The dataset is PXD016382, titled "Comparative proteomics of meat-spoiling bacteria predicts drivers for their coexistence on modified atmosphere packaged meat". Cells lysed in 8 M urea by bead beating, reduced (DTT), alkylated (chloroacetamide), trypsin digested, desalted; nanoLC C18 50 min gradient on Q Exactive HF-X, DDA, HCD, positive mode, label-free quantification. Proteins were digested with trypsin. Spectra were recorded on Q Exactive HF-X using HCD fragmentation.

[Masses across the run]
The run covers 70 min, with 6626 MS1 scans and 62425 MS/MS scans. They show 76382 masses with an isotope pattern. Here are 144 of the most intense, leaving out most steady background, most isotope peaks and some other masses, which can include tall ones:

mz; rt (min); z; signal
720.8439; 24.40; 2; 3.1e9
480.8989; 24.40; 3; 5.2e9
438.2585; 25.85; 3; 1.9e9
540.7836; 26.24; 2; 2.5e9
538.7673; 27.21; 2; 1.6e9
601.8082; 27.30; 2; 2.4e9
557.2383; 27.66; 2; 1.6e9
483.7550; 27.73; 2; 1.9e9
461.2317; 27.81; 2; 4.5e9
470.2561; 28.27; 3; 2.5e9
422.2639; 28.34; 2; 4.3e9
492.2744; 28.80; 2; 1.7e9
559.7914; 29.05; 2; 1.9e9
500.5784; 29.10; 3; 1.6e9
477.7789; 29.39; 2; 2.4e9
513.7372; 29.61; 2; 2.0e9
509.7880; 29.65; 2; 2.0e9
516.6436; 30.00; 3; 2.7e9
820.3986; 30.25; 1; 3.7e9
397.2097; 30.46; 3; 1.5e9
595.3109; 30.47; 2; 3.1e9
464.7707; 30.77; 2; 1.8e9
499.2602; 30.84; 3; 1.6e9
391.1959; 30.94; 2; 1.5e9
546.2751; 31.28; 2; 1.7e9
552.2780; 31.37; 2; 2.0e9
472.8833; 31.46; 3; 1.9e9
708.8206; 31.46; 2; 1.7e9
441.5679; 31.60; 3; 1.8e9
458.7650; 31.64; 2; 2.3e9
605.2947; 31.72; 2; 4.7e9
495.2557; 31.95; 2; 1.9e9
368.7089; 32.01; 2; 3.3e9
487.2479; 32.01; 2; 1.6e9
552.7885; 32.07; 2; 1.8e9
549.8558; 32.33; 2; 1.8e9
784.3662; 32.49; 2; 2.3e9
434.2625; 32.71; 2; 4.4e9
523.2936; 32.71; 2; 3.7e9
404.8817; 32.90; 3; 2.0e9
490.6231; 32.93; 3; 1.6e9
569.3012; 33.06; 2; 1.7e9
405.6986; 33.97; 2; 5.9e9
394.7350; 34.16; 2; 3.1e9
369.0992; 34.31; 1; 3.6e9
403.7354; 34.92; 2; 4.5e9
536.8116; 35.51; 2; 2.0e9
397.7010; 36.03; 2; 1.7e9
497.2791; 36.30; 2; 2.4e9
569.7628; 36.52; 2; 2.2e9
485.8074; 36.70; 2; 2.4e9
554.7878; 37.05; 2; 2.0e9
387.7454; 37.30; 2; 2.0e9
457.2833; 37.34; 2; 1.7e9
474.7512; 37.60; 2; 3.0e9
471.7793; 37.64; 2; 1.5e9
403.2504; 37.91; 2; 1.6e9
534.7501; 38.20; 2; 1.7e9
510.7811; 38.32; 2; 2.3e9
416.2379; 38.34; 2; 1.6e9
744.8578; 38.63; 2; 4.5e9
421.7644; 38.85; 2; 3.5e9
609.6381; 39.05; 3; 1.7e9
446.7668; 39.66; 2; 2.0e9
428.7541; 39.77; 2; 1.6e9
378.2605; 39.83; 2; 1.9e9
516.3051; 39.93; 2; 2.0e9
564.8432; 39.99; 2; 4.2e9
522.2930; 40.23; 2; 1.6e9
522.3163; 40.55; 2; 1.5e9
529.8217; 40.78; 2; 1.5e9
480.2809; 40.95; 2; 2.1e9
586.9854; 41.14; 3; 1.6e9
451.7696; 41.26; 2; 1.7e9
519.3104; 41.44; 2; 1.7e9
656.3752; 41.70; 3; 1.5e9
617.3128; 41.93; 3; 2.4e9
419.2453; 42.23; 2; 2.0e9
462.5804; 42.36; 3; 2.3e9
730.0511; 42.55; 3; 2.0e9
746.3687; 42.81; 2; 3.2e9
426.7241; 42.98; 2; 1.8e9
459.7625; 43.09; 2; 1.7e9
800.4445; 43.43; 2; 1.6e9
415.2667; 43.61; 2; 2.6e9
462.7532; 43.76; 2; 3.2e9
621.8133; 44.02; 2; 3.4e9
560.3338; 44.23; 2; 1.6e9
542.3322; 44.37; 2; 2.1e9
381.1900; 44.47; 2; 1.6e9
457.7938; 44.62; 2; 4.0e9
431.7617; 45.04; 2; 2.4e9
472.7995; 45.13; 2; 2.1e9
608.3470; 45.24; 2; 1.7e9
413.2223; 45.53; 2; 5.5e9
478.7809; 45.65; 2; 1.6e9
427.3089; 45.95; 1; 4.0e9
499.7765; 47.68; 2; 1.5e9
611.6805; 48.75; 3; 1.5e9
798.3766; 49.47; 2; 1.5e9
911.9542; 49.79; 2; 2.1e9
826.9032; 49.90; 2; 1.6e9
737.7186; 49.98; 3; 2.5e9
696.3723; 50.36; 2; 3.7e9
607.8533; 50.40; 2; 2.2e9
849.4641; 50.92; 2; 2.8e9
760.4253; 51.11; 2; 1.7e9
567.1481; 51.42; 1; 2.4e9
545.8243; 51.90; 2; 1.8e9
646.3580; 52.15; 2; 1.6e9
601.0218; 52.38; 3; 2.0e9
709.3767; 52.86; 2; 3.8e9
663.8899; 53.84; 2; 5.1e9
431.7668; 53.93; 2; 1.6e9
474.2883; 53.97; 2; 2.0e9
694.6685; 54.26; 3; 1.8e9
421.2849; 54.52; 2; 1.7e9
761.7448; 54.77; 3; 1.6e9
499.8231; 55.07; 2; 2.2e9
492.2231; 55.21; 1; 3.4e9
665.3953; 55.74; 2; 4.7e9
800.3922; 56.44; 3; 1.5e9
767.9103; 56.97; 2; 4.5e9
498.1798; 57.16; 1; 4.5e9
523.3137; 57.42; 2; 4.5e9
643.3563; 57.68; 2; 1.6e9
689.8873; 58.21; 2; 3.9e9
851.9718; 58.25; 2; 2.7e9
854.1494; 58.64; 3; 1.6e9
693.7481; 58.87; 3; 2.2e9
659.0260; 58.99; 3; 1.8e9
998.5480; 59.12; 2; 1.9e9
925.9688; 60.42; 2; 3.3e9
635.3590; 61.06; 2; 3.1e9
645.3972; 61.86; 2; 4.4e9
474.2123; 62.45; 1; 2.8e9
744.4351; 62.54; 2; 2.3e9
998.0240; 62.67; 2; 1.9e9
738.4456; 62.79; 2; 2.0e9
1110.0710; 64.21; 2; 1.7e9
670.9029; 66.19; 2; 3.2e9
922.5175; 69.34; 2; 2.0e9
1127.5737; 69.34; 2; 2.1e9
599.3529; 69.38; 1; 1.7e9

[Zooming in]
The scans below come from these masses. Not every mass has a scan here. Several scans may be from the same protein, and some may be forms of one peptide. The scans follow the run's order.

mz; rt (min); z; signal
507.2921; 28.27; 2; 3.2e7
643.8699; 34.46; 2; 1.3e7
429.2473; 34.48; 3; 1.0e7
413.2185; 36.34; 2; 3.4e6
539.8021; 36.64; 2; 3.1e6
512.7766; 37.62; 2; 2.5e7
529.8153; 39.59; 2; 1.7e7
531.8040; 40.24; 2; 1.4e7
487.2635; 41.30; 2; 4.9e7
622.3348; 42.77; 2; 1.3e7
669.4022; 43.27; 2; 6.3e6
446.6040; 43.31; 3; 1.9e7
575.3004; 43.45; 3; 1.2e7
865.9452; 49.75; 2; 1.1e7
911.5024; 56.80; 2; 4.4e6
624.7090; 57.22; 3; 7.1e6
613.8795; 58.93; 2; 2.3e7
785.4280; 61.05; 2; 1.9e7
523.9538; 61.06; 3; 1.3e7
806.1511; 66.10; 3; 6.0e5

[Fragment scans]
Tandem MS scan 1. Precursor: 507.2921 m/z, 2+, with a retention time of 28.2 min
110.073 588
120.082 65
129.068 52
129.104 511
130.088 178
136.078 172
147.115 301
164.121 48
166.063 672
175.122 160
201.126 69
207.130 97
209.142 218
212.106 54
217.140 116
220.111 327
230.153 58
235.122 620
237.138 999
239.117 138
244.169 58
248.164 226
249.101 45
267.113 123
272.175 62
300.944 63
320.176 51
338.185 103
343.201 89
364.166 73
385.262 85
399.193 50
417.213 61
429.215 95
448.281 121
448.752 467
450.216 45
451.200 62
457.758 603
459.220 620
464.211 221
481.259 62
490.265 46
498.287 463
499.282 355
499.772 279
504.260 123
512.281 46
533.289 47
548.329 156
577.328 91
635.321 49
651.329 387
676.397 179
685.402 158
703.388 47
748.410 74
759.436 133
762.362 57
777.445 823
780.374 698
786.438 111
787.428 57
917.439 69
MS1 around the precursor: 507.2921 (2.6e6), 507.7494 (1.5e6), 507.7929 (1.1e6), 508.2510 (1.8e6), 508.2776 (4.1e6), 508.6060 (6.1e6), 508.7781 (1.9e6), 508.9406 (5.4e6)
Peak assignments: 147.115 y1, 248.164 y2, 448.281 y4, 577.328 y5, 676.397 y6, 777.445 y7, 457.758 y8^2, 237.138 b2, 338.185 b3, 129.104 y1-18, 130.088 y1-17, 230.153 y2-18, 759.436 y7-18, 448.752 y8-18^2, 320.176 b3-18, 635.321 b6-18, 748.410 b7-18, 209.142 a2, 498.287 precursor-18^2, 201.126 internal TV, 239.117 internal HT, 110.073 imm H
Putative peptide: VHTVESLTK
P(correct): 99%
Source protein: P-type Cu(+) transporter (RAK27_17005, A0AAW9JU17)

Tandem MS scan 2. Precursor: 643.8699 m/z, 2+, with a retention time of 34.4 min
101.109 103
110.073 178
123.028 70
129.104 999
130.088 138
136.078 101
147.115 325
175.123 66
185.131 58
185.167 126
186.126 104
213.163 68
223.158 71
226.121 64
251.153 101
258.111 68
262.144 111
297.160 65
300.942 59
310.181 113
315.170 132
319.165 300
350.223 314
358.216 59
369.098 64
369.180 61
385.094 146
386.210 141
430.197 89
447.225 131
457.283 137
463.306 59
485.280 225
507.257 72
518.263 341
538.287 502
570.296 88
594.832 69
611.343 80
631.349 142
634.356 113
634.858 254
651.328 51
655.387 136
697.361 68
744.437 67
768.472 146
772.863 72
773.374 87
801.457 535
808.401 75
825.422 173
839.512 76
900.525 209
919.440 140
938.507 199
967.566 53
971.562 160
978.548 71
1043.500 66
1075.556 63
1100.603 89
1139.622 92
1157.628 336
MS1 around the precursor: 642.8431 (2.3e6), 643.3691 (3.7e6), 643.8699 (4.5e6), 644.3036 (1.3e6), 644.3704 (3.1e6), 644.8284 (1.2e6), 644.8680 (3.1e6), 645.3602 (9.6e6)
Peak assignments: 147.115 y1, 262.144 y2, 319.165 y3, 447.225 y4, 518.263 y5, 631.349 y6, 744.437 y7, 801.457 y8, 900.525 y9, 971.562 y10, 1100.603 y11, 1157.628 y12, 186.126 b2, 315.170 b3, 386.210 b4, 485.280 b5, 655.387 b7, 768.472 b8, 839.512 b9, 967.566 b10, 1139.622 b12, 129.104 y1-18, 130.088 y1-17, 430.197 y4-17, 297.160 b3-18, 369.180 b4-17, 101.109 a1, 358.216 a4, 457.283 a5, 634.356 precursor-18^2, 634.858 precursor-17^2, 185.131 internal IA, 258.111 internal GEA
Putative peptide: KGEAVGLIAQGDK as its M+1 isotope
P(correct): 99%
Source protein: P-type Cu(+) transporter (RAK27_17005, A0AAW9JU17)

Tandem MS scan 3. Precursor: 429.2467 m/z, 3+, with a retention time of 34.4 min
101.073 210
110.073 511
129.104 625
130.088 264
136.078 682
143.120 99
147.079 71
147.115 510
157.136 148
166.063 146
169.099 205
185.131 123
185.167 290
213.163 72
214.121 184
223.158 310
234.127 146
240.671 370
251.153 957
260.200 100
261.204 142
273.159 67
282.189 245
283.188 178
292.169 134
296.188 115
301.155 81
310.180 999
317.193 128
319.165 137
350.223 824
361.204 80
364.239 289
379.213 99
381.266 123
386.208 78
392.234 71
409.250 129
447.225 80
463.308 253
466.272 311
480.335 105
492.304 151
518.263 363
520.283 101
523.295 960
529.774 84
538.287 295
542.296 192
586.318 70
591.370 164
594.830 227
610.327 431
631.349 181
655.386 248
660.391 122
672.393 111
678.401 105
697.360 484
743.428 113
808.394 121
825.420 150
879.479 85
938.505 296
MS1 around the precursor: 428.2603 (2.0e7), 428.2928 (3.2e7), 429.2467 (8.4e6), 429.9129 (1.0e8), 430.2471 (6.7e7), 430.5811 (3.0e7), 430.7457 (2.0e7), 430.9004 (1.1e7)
Peak assignments: 147.115 y1, 319.165 y3, 447.225 y4, 518.263 y5, 631.349 y6, 386.208 b4, 542.296 b6, 655.386 b7, 129.104 y1-18, 130.088 y1-17, 301.155 y3-18, 169.099 b2-17, 101.073 imm Q
Putative peptide: KGEAVGLIAQGDK
P(correct): 90%
Source protein: P-type Cu(+) transporter (RAK27_17005, A0AAW9JU17)
Another precursor seems to contribute: VLHIQSSGGVYK [z=3] - 213.163 b2, 310.180 y2, 350.223 b3, 409.250 y3, 463.308 b4, 466.272 y4, 523.295 y5, 591.370 b5, 610.327 y6, 678.401 b6, 697.360 y7, 825.420 y8, 879.479 b9, 938.505 y9

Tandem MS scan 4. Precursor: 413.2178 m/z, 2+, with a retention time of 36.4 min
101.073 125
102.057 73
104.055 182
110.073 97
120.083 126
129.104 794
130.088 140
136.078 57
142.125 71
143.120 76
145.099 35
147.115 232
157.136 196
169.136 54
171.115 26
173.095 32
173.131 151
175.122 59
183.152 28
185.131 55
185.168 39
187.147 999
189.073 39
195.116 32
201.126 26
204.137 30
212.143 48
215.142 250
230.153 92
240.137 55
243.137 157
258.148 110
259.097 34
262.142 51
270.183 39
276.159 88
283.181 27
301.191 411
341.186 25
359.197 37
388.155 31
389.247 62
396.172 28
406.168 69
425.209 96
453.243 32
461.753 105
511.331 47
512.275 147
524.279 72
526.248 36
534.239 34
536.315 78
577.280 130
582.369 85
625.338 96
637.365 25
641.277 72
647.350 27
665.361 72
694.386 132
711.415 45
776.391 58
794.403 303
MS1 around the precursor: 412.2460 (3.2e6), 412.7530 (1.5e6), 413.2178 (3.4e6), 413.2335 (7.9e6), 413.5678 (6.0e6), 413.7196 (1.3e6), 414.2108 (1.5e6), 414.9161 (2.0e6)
Peak assignments: 147.115 y1, 262.142 y2, 425.209 y3, 524.279 y4, 637.365 y5, 694.386 y6, 189.073 b2, 129.104 y1-18, 130.088 y1-17, 104.055 imm M, 136.078 imm Y
Putative peptide: MGIVYDK
P(correct): 90%
Source protein: P-type Cu(+) transporter (RAK27_17005, A0AAW9JU17)
Another precursor seems to contribute: IEAPIPGK [z=2] - 204.137 y2, 243.137 b2, 301.191 y3, 511.331 y5, 582.369 y6, 711.415 y7

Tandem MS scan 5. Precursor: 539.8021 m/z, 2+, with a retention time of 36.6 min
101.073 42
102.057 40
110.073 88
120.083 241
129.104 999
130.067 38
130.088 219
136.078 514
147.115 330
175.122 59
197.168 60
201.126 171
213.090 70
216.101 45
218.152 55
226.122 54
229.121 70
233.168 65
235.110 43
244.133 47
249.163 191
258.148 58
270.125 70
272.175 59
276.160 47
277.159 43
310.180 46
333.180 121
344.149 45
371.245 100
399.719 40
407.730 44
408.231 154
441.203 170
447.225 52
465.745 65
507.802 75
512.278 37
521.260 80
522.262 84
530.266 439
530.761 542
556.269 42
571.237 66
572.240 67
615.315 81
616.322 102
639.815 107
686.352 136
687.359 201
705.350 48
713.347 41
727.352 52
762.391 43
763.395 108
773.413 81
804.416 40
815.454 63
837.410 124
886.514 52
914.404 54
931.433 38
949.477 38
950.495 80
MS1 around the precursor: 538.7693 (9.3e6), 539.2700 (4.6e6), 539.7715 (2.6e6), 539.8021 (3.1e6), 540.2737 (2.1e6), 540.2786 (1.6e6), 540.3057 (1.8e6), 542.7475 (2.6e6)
Peak assignments: 147.115 y1, 522.262 y4, 837.410 y7, 950.495 y8, 130.088 y1-17, 244.133 y2-18, 705.350 y6-17
Putative peptide: KIDSILM(ox)DK
P(correct): 90%
Source protein: P-type Cu(+) transporter (RAK27_17005, A0AAW9JU17)

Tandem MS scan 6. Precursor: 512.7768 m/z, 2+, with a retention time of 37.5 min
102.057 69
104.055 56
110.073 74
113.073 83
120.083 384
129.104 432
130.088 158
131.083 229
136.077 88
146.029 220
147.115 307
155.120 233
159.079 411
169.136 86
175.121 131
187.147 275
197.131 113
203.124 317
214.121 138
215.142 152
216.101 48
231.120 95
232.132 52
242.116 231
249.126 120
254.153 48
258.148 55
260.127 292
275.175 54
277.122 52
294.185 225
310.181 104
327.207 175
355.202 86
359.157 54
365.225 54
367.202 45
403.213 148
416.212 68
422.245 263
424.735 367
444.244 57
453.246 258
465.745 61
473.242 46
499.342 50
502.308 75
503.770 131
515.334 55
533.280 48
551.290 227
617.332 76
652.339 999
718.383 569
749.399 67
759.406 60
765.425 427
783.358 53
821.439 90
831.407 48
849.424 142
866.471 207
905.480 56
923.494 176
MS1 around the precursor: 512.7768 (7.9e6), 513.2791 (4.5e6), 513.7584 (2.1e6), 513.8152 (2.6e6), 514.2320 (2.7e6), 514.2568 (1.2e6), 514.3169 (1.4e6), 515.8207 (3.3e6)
Peak assignments: 147.115 y1, 294.185 y2, 365.225 y3, 422.245 y4, 551.290 y5, 652.339 y6, 765.425 y7, 866.471 y8, 923.494 y9, 159.079 b2, 260.127 b3, 129.104 y1-18, 130.088 y1-17, 533.280 y5-18, 424.735 y8-18^2, 905.480 y9-18, 453.246 y9-18^2, 242.116 b3-18, 355.202 b4-18, 131.083 a2, 232.132 a3, 503.770 precursor-18^2, 187.147 internal TL-28, 197.131 internal TL-18, 215.142 internal TL, 102.057 imm E, 120.083 imm F
Putative peptide: TGTLTEGAFK
P(correct): 99%
Source protein: P-type Cu(+) transporter (RAK27_17005, A0AAW9JU17)

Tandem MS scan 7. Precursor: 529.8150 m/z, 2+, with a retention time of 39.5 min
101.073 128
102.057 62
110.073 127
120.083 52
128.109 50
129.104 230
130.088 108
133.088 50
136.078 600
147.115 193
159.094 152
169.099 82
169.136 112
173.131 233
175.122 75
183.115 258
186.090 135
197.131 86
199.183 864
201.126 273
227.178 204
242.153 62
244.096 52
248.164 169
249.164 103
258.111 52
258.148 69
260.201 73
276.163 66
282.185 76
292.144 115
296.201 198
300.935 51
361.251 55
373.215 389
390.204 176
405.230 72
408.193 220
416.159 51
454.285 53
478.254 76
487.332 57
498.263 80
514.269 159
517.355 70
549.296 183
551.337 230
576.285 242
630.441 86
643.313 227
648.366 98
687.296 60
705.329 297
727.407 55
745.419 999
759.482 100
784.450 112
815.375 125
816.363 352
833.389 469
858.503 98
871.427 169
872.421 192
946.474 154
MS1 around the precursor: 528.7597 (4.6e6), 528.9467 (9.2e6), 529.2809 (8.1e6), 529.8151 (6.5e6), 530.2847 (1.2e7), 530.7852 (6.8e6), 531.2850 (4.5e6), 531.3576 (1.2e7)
Peak assignments: 147.115 y1, 248.164 y2, 478.254 y4, 549.296 y5, 648.366 y6, 745.419 y7, 373.215 y7^2, 858.503 y8, 201.126 b2, 129.104 y1-18, 130.088 y1-17, 727.407 y7-18, 183.115 b2-18, 296.201 b3-18, 173.131 a2, 498.263 internal PVATE, 102.057 imm E
Putative peptide: VTIPVATETK
P(correct): 99%
Source protein: P-type Cu(+) transporter (RAK27_17005, A0AAW9JU17)
Another precursor seems to contribute: RIEDELDYPGHIK [z=3] - 260.201 y2, 454.285 y4, 514.269 b4, 551.337 y5, 643.313 b5, 871.427 b7

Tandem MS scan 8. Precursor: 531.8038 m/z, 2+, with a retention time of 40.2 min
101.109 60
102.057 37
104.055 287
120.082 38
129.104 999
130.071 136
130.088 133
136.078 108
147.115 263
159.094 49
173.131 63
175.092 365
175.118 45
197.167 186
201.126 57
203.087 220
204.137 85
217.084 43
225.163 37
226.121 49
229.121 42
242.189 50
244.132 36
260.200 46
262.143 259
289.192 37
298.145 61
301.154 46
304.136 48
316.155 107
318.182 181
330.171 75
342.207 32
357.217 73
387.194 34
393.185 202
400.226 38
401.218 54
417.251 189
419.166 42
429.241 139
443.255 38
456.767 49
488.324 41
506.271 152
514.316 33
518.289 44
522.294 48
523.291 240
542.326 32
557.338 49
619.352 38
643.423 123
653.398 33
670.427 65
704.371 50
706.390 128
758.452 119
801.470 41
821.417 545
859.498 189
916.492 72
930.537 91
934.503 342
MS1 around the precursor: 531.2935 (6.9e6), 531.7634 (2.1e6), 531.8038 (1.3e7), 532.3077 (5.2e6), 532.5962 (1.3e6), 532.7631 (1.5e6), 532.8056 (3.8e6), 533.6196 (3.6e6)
Relative to scan 5, the neutral mass is about 16.00 Da lighter. The peaks in common include that scan's y1. Shifted by that mass: scan 5's y4 to 506.271, y7 to 821.417, y8 to 934.503.
Peak assignments: 147.115 y1, 262.143 y2, 393.185 y3, 506.271 y4, 619.352 y5, 706.390 y6, 821.417 y7, 934.503 y8, 242.189 b2, 357.217 b3, 557.338 b5, 670.427 b6, 801.470 b7, 916.492 b8, 129.104 y1-18, 130.088 y1-17, 244.132 y2-18, 225.163 b2-17, 653.398 b6-17, 101.109 a1, 523.291 precursor-17^2, 298.145 internal IDS-18, 316.155 internal IDS, 429.241 internal IDSI, 104.055 imm M
Putative peptide: KIDSILMDK
P(correct): 99%
Source protein: P-type Cu(+) transporter (RAK27_17005, A0AAW9JU17)

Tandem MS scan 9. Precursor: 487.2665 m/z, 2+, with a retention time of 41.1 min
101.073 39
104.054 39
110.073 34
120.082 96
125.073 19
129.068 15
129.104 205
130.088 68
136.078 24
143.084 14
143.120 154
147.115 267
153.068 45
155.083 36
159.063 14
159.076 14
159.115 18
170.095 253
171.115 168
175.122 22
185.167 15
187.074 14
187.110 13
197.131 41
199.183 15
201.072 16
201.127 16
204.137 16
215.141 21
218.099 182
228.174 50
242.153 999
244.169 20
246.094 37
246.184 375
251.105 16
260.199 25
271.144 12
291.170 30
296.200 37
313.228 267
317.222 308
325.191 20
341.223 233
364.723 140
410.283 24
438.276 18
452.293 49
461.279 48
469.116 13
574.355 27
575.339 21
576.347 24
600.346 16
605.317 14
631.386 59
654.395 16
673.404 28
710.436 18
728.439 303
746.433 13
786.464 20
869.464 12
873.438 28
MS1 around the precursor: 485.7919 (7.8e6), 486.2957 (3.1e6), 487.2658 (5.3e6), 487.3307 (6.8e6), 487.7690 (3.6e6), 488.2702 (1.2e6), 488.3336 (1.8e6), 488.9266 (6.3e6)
Peak assignments: 147.115 y1, 204.137 y2, 291.170 y3, 461.279 y5, 631.386 y7, 728.439 y8, 364.723 y8^2, 246.094 b2, 129.104 y1-18, 130.088 y1-17, 187.110 y2-17, 218.099 a2, 325.191 internal PGIG, 341.223 internal GIGL, 438.276 internal PGIGL, 104.054 imm M
Putative peptide: NMPGIGLSGK
P(correct): 99%
Source protein: P-type Cu(+) transporter (RAK27_17005, A0AAW9JU17)

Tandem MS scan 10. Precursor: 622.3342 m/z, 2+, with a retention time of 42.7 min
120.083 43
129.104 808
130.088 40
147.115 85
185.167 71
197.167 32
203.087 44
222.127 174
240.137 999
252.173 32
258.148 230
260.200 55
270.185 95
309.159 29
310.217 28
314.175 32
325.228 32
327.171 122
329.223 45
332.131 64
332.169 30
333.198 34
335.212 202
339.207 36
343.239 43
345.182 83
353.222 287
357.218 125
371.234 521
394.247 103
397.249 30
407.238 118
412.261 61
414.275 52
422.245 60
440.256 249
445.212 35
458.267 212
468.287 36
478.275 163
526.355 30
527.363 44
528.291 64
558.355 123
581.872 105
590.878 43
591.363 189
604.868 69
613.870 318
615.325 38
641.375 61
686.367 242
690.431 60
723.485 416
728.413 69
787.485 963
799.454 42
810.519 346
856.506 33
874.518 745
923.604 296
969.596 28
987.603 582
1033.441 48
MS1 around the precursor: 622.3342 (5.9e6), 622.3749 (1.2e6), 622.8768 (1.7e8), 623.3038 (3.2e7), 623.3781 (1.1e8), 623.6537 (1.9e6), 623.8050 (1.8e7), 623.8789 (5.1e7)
Peak assignments: 686.367 y6, 799.454 y7, 203.087 b2, 332.131 b3, 445.212 b4
Putative peptide: MAELLPTQANR
P(correct): 90%
Source protein: P-type Cu(+) transporter (RAK27_17005, A0AAW9JU17)
Another precursor seems to contribute: EKLSPVLAM(ox)IK [z=2] - 147.115 y1, 258.148 b2, 260.200 y2, 371.234 b3, 407.238 y3, 458.267 b4, 478.275 y4, 591.363 y5, 690.431 y6, 787.485 y7, 874.518 y8, 987.603 y9

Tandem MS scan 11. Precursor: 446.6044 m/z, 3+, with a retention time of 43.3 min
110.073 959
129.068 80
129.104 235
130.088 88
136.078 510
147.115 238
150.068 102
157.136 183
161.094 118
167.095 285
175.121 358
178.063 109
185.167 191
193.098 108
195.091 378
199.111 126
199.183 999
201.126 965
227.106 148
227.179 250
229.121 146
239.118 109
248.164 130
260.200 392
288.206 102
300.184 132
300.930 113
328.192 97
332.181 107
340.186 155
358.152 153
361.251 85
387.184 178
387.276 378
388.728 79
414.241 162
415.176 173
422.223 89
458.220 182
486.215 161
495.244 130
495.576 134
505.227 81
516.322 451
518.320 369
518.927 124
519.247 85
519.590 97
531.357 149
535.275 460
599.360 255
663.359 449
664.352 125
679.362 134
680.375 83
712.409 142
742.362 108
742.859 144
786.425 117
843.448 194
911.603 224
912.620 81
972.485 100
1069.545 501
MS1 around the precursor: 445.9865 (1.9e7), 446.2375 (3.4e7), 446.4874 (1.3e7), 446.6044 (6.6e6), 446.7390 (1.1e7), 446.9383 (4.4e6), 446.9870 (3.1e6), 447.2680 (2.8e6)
Peak assignments: 147.115 y1, 248.164 y2, 361.251 y3, 531.357 y5, 911.603 y9, 129.104 y1-18, 130.088 y1-17, 516.322 y10-17^2, 161.094 a2, 110.073 imm H
Putative peptide: TSTHPLAVGILTK
P(correct): 90%
Source protein: P-type Cu(+) transporter (RAK27_17005, A0AAW9JU17)
Another precursor seems to contribute: LLAGYGHPEMGHMLVR [z=4] - 175.121 y1, 227.179 b2, 387.276 y3, 518.320 y4, 843.448 y7, 972.485 y8, 1069.545 y9

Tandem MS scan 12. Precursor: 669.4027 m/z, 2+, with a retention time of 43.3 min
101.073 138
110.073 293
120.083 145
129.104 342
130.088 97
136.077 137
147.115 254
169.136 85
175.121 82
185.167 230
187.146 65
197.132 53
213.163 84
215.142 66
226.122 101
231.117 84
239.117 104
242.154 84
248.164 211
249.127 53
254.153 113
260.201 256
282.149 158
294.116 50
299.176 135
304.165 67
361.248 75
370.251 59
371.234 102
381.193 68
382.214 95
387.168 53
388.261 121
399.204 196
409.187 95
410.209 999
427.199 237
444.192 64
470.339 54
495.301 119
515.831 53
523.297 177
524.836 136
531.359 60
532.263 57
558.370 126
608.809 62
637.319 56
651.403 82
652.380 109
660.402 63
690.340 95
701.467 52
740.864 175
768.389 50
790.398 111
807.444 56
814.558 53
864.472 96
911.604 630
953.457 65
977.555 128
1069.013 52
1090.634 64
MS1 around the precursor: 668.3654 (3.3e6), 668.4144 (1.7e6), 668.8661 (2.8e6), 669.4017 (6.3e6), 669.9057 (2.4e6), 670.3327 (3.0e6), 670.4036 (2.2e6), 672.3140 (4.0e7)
Same neutral mass as scan 11, in a different charge state and at about the same time. The peaks in common include scan 11's y1, y2, y3, y5 and y9.
Peak assignments: 147.115 y1, 248.164 y2, 361.248 y3, 531.359 y5, 701.467 y7, 814.558 y8, 911.604 y9, 524.836 y10^2, 427.199 b4, 807.444 b8, 864.472 b9, 977.555 b10, 1090.634 b11, 129.104 y1-18, 130.088 y1-17, 515.831 y10-18^2, 409.187 b4-18, 399.204 a4, 660.402 precursor-18^2, 110.073 imm H
Putative peptide: TSTHPLAVGILTK
P(correct): 99%
Source protein: P-type Cu(+) transporter (RAK27_17005, A0AAW9JU17)

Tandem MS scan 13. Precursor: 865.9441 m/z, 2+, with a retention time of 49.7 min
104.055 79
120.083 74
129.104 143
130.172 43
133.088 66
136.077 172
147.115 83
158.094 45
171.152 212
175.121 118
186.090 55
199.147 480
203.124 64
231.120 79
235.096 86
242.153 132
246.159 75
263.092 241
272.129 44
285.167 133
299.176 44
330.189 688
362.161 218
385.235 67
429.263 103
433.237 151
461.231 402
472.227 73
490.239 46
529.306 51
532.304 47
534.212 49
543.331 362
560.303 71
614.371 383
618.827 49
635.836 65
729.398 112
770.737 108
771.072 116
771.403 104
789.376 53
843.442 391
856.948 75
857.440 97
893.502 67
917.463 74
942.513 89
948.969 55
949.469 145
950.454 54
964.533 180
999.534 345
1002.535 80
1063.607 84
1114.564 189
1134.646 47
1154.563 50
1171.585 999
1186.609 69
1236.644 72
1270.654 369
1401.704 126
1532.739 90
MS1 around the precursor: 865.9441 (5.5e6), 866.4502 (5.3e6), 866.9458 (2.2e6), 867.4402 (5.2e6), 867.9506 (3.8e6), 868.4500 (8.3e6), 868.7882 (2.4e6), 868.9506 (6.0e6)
Peak assignments: 175.121 y1, 246.159 y2, 543.331 y5, 614.371 y6, 729.398 y7, 843.442 y8, 942.513 y9, 999.534 y10, 1114.564 y11, 1171.585 y12, 1270.654 y13, 635.836 y13^2, 1401.704 y14, 1532.739 y15, 199.147 b2, 330.189 b3, 461.231 b4, 560.303 b5, 789.376 b8, 158.094 y1-17, 1154.563 y12-17, 171.152 a2, 433.237 a4, 532.304 a5, 203.124 internal VM-28, 231.120 internal VM, 235.096 internal MM-28, 263.092 internal MM, 272.129 internal VGD, 362.161 internal VMM, 104.055 imm M
Putative peptide: VVMMVGDGVNDAPSLAR
P(correct): 99%
Source protein: P-type Cu(+) transporter (RAK27_17005, A0AAW9JU17)

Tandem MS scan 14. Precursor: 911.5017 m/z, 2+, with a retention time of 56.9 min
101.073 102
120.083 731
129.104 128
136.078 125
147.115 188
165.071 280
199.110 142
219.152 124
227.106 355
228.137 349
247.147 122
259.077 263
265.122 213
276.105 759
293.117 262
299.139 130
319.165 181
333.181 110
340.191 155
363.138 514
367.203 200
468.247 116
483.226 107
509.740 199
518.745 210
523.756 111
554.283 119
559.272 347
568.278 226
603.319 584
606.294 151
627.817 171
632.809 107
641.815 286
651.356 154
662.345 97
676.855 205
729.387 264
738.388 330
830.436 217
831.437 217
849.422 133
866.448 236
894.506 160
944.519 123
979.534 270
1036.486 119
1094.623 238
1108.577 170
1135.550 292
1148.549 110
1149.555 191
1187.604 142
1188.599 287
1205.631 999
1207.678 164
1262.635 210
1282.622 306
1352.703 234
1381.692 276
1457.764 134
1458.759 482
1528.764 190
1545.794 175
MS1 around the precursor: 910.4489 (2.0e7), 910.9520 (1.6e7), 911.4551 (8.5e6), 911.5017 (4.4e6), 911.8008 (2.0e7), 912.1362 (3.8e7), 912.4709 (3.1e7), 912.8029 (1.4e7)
Peak assignments: 147.115 y1, 894.506 y8, 1094.623 y10, 228.137 b2, 129.104 y1-18, 101.073 imm Q, 136.078 imm Y
Putative peptide: INQEEISIVTAAYLEK as its M+1 isotope
P(correct): 65%
Alternatives: another sequence or form (prob. 35%)
Source protein: P-type Cu(+) transporter (RAK27_17005, A0AAW9JU17), if the peptide is right

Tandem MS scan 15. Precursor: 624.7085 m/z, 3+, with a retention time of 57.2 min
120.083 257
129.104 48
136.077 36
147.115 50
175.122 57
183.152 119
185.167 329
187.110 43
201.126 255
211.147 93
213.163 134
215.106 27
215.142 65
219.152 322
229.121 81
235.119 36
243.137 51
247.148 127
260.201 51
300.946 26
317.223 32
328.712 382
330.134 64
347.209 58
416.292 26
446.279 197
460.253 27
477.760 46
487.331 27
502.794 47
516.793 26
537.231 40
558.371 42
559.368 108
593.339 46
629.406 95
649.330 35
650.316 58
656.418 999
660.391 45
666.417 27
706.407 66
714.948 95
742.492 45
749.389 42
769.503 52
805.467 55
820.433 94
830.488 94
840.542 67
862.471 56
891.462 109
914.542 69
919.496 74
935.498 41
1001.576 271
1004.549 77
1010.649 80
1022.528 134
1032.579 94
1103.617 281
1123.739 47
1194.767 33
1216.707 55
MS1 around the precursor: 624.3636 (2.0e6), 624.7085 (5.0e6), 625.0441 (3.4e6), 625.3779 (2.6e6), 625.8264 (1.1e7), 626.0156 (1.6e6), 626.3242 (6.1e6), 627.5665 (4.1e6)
Peak assignments: 175.122 y1, 347.209 y3, 446.279 y4, 559.368 y5, 656.418 y6, 328.712 y6^2, 769.503 y7, 840.542 y8, 1010.649 y10, 1123.739 y11, 1194.767 y12, 666.417 y13^2, 714.948 y14^2, 830.488 y16^2, 213.163 b2, 749.389 b7, 862.471 b8, 919.496 b9, 460.253 b9^2, 1032.579 b10, 516.793 b10^2, 1103.617 b11, 1216.707 b12, 185.167 a2, 183.152 internal IP-28, 201.126 internal VT, 211.147 internal IP
Putative peptide: VIAC(cam)PHALGLAIPLVTAR
P(correct): 99%
Source protein: P-type Cu(+) transporter (RAK27_17005, A0AAW9JU17)

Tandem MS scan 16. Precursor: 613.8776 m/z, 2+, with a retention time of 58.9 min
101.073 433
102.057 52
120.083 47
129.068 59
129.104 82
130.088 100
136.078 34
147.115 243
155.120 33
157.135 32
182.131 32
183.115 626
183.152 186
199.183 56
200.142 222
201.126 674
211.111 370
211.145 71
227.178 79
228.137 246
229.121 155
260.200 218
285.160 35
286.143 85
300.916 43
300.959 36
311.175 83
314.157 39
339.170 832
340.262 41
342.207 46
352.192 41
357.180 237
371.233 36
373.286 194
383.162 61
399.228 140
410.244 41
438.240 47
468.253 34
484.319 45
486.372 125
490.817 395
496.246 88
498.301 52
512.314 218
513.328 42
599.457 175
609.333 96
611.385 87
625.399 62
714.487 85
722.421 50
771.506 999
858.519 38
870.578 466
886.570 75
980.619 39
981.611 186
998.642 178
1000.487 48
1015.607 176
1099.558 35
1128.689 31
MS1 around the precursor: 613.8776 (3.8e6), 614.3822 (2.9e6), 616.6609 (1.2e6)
Peak assignments: 147.115 y1, 260.200 y2, 373.286 y3, 486.372 y4, 599.457 y5, 714.487 y6, 771.506 y7, 870.578 y8, 998.642 y9, 229.121 b2, 357.180 b3, 129.104 y1-18, 130.088 y1-17, 980.619 y9-18, 981.611 y9-17, 490.817 y9-18^2, 211.111 b2-18, 339.170 b3-18, 438.240 b4-18, 496.246 b5-17, 102.057 a1, 201.126 a2, 199.183 internal LL-28, 200.142 internal VQ-28, 227.178 internal LL, 228.137 internal VQ, 285.160 internal QVG, 286.143 internal GDL, 340.262 internal LLL, 342.207 internal DLL, 399.228 internal GDLL, 101.073 imm Q
Putative peptide: EVQVGDLLLIK
P(correct): 99%
Source protein: P-type Cu(+) transporter (RAK27_17005, A0AAW9JU17)

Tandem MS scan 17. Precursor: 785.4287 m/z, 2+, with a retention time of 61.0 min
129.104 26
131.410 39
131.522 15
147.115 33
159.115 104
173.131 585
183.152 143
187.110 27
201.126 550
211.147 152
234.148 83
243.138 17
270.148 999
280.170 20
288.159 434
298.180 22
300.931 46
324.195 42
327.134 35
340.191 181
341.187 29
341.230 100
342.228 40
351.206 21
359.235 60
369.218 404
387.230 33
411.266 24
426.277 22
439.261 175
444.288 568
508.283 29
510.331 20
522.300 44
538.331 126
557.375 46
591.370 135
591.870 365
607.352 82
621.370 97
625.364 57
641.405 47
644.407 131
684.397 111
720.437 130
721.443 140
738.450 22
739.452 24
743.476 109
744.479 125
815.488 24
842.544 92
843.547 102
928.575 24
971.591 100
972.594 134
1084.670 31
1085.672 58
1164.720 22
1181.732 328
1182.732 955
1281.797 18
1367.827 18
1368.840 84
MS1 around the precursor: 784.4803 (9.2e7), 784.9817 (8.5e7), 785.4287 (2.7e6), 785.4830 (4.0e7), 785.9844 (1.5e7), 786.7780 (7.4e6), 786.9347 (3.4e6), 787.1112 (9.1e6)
Peak assignments: 147.115 y1, 815.488 y7, 928.575 y8, 684.397 y12^2, 129.104 y1-18, 201.126 y2-17
Putative peptide: SDPNDILHFLSLAK
P(correct): 90%
Source protein: P-type Cu(+) transporter (RAK27_17005, A0AAW9JU17)

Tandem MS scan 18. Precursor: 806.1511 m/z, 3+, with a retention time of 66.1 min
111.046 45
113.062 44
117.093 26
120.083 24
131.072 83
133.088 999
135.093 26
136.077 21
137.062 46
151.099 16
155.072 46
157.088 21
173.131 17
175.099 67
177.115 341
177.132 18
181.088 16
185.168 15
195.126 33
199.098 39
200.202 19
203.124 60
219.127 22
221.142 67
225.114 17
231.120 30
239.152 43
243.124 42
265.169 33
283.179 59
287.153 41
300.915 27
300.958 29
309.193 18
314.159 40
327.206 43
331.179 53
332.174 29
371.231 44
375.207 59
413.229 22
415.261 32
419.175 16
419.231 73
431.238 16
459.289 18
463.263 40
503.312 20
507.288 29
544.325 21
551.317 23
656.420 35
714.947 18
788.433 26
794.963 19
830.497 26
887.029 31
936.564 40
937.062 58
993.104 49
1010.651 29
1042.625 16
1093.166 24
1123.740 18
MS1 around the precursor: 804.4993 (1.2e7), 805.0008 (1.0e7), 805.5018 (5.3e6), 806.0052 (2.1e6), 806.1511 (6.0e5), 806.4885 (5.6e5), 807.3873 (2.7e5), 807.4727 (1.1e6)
Peak assignments: 656.420 y6, 1010.651 y10, 1123.740 y11, 714.947 y14^2, 794.963 y15^2, 887.029 y17^2, 936.564 y18^2, 993.104 y19^2, 1093.166 y21^2, 231.120 b2, 332.174 b3, 431.238 b4, 544.325 b5, 314.159 b3-18, 413.229 b4-18, 203.124 a2, 937.062 y18^2+i
Putative peptide: MVTVLVIAC(cam)PHALGLAIPLVTAR as its M+1 isotope
P(correct): 90%
Source protein: P-type Cu(+) transporter (RAK27_17005, A0AAW9JU17)

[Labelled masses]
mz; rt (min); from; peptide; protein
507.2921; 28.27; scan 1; VHTVESLTK; P-type Cu(+) transporter (A0AAW9JU17)
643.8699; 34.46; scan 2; KGEAVGLIAQGDK as its M+1 isotope; P-type Cu(+) transporter (A0AAW9JU17)
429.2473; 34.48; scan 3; KGEAVGLIAQGDK; P-type Cu(+) transporter (A0AAW9JU17)
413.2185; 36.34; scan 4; MGIVYDK; P-type Cu(+) transporter (A0AAW9JU17)
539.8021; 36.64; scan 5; KIDSILM(ox)DK; P-type Cu(+) transporter (A0AAW9JU17)
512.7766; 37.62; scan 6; TGTLTEGAFK; P-type Cu(+) transporter (A0AAW9JU17)
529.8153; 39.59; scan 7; VTIPVATETK; P-type Cu(+) transporter (A0AAW9JU17)
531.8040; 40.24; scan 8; KIDSILMDK; P-type Cu(+) transporter (A0AAW9JU17)
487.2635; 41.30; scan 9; NMPGIGLSGK; P-type Cu(+) transporter (A0AAW9JU17)
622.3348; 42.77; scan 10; MAELLPTQANR; P-type Cu(+) transporter (A0AAW9JU17)
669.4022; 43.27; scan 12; TSTHPLAVGILTK; P-type Cu(+) transporter (A0AAW9JU17)
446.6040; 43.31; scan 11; TSTHPLAVGILTK; P-type Cu(+) transporter (A0AAW9JU17)
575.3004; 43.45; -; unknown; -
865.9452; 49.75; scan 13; VVMMVGDGVNDAPSLAR; P-type Cu(+) transporter (A0AAW9JU17)
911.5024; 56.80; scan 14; INQEEISIVTAAYLEK as its M+1 isotope (uncertain); P-type Cu(+) transporter (A0AAW9JU17), if the peptide is right
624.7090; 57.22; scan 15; VIAC(cam)PHALGLAIPLVTAR; P-type Cu(+) transporter (A0AAW9JU17)
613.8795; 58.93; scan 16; EVQVGDLLLIK; P-type Cu(+) transporter (A0AAW9JU17)
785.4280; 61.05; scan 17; SDPNDILHFLSLAK; P-type Cu(+) transporter (A0AAW9JU17)
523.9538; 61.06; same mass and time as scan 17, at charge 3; SDPNDILHFLSLAK; P-type Cu(+) transporter (A0AAW9JU17)
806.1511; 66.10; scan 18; MVTVLVIAC(cam)PHALGLAIPLVTAR as its M+1 isotope; P-type Cu(+) transporter (A0AAW9JU17)

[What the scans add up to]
- Scans 1, 2, 3, 4, 5, 6, 7, 8, 9, 10, 11, 12, 13, 15, 16, 17 and 18: 14 peptides of P-type Cu(+) transporter (RAK27_17005, A0AAW9JU17). These scans cover residues 168-178, 192-202, 321-343, 366-393, 410-422, 428-447, 464-470, 489-501, 565-581 and 606-619 of its 680 residues. Scan 14 may belong here too.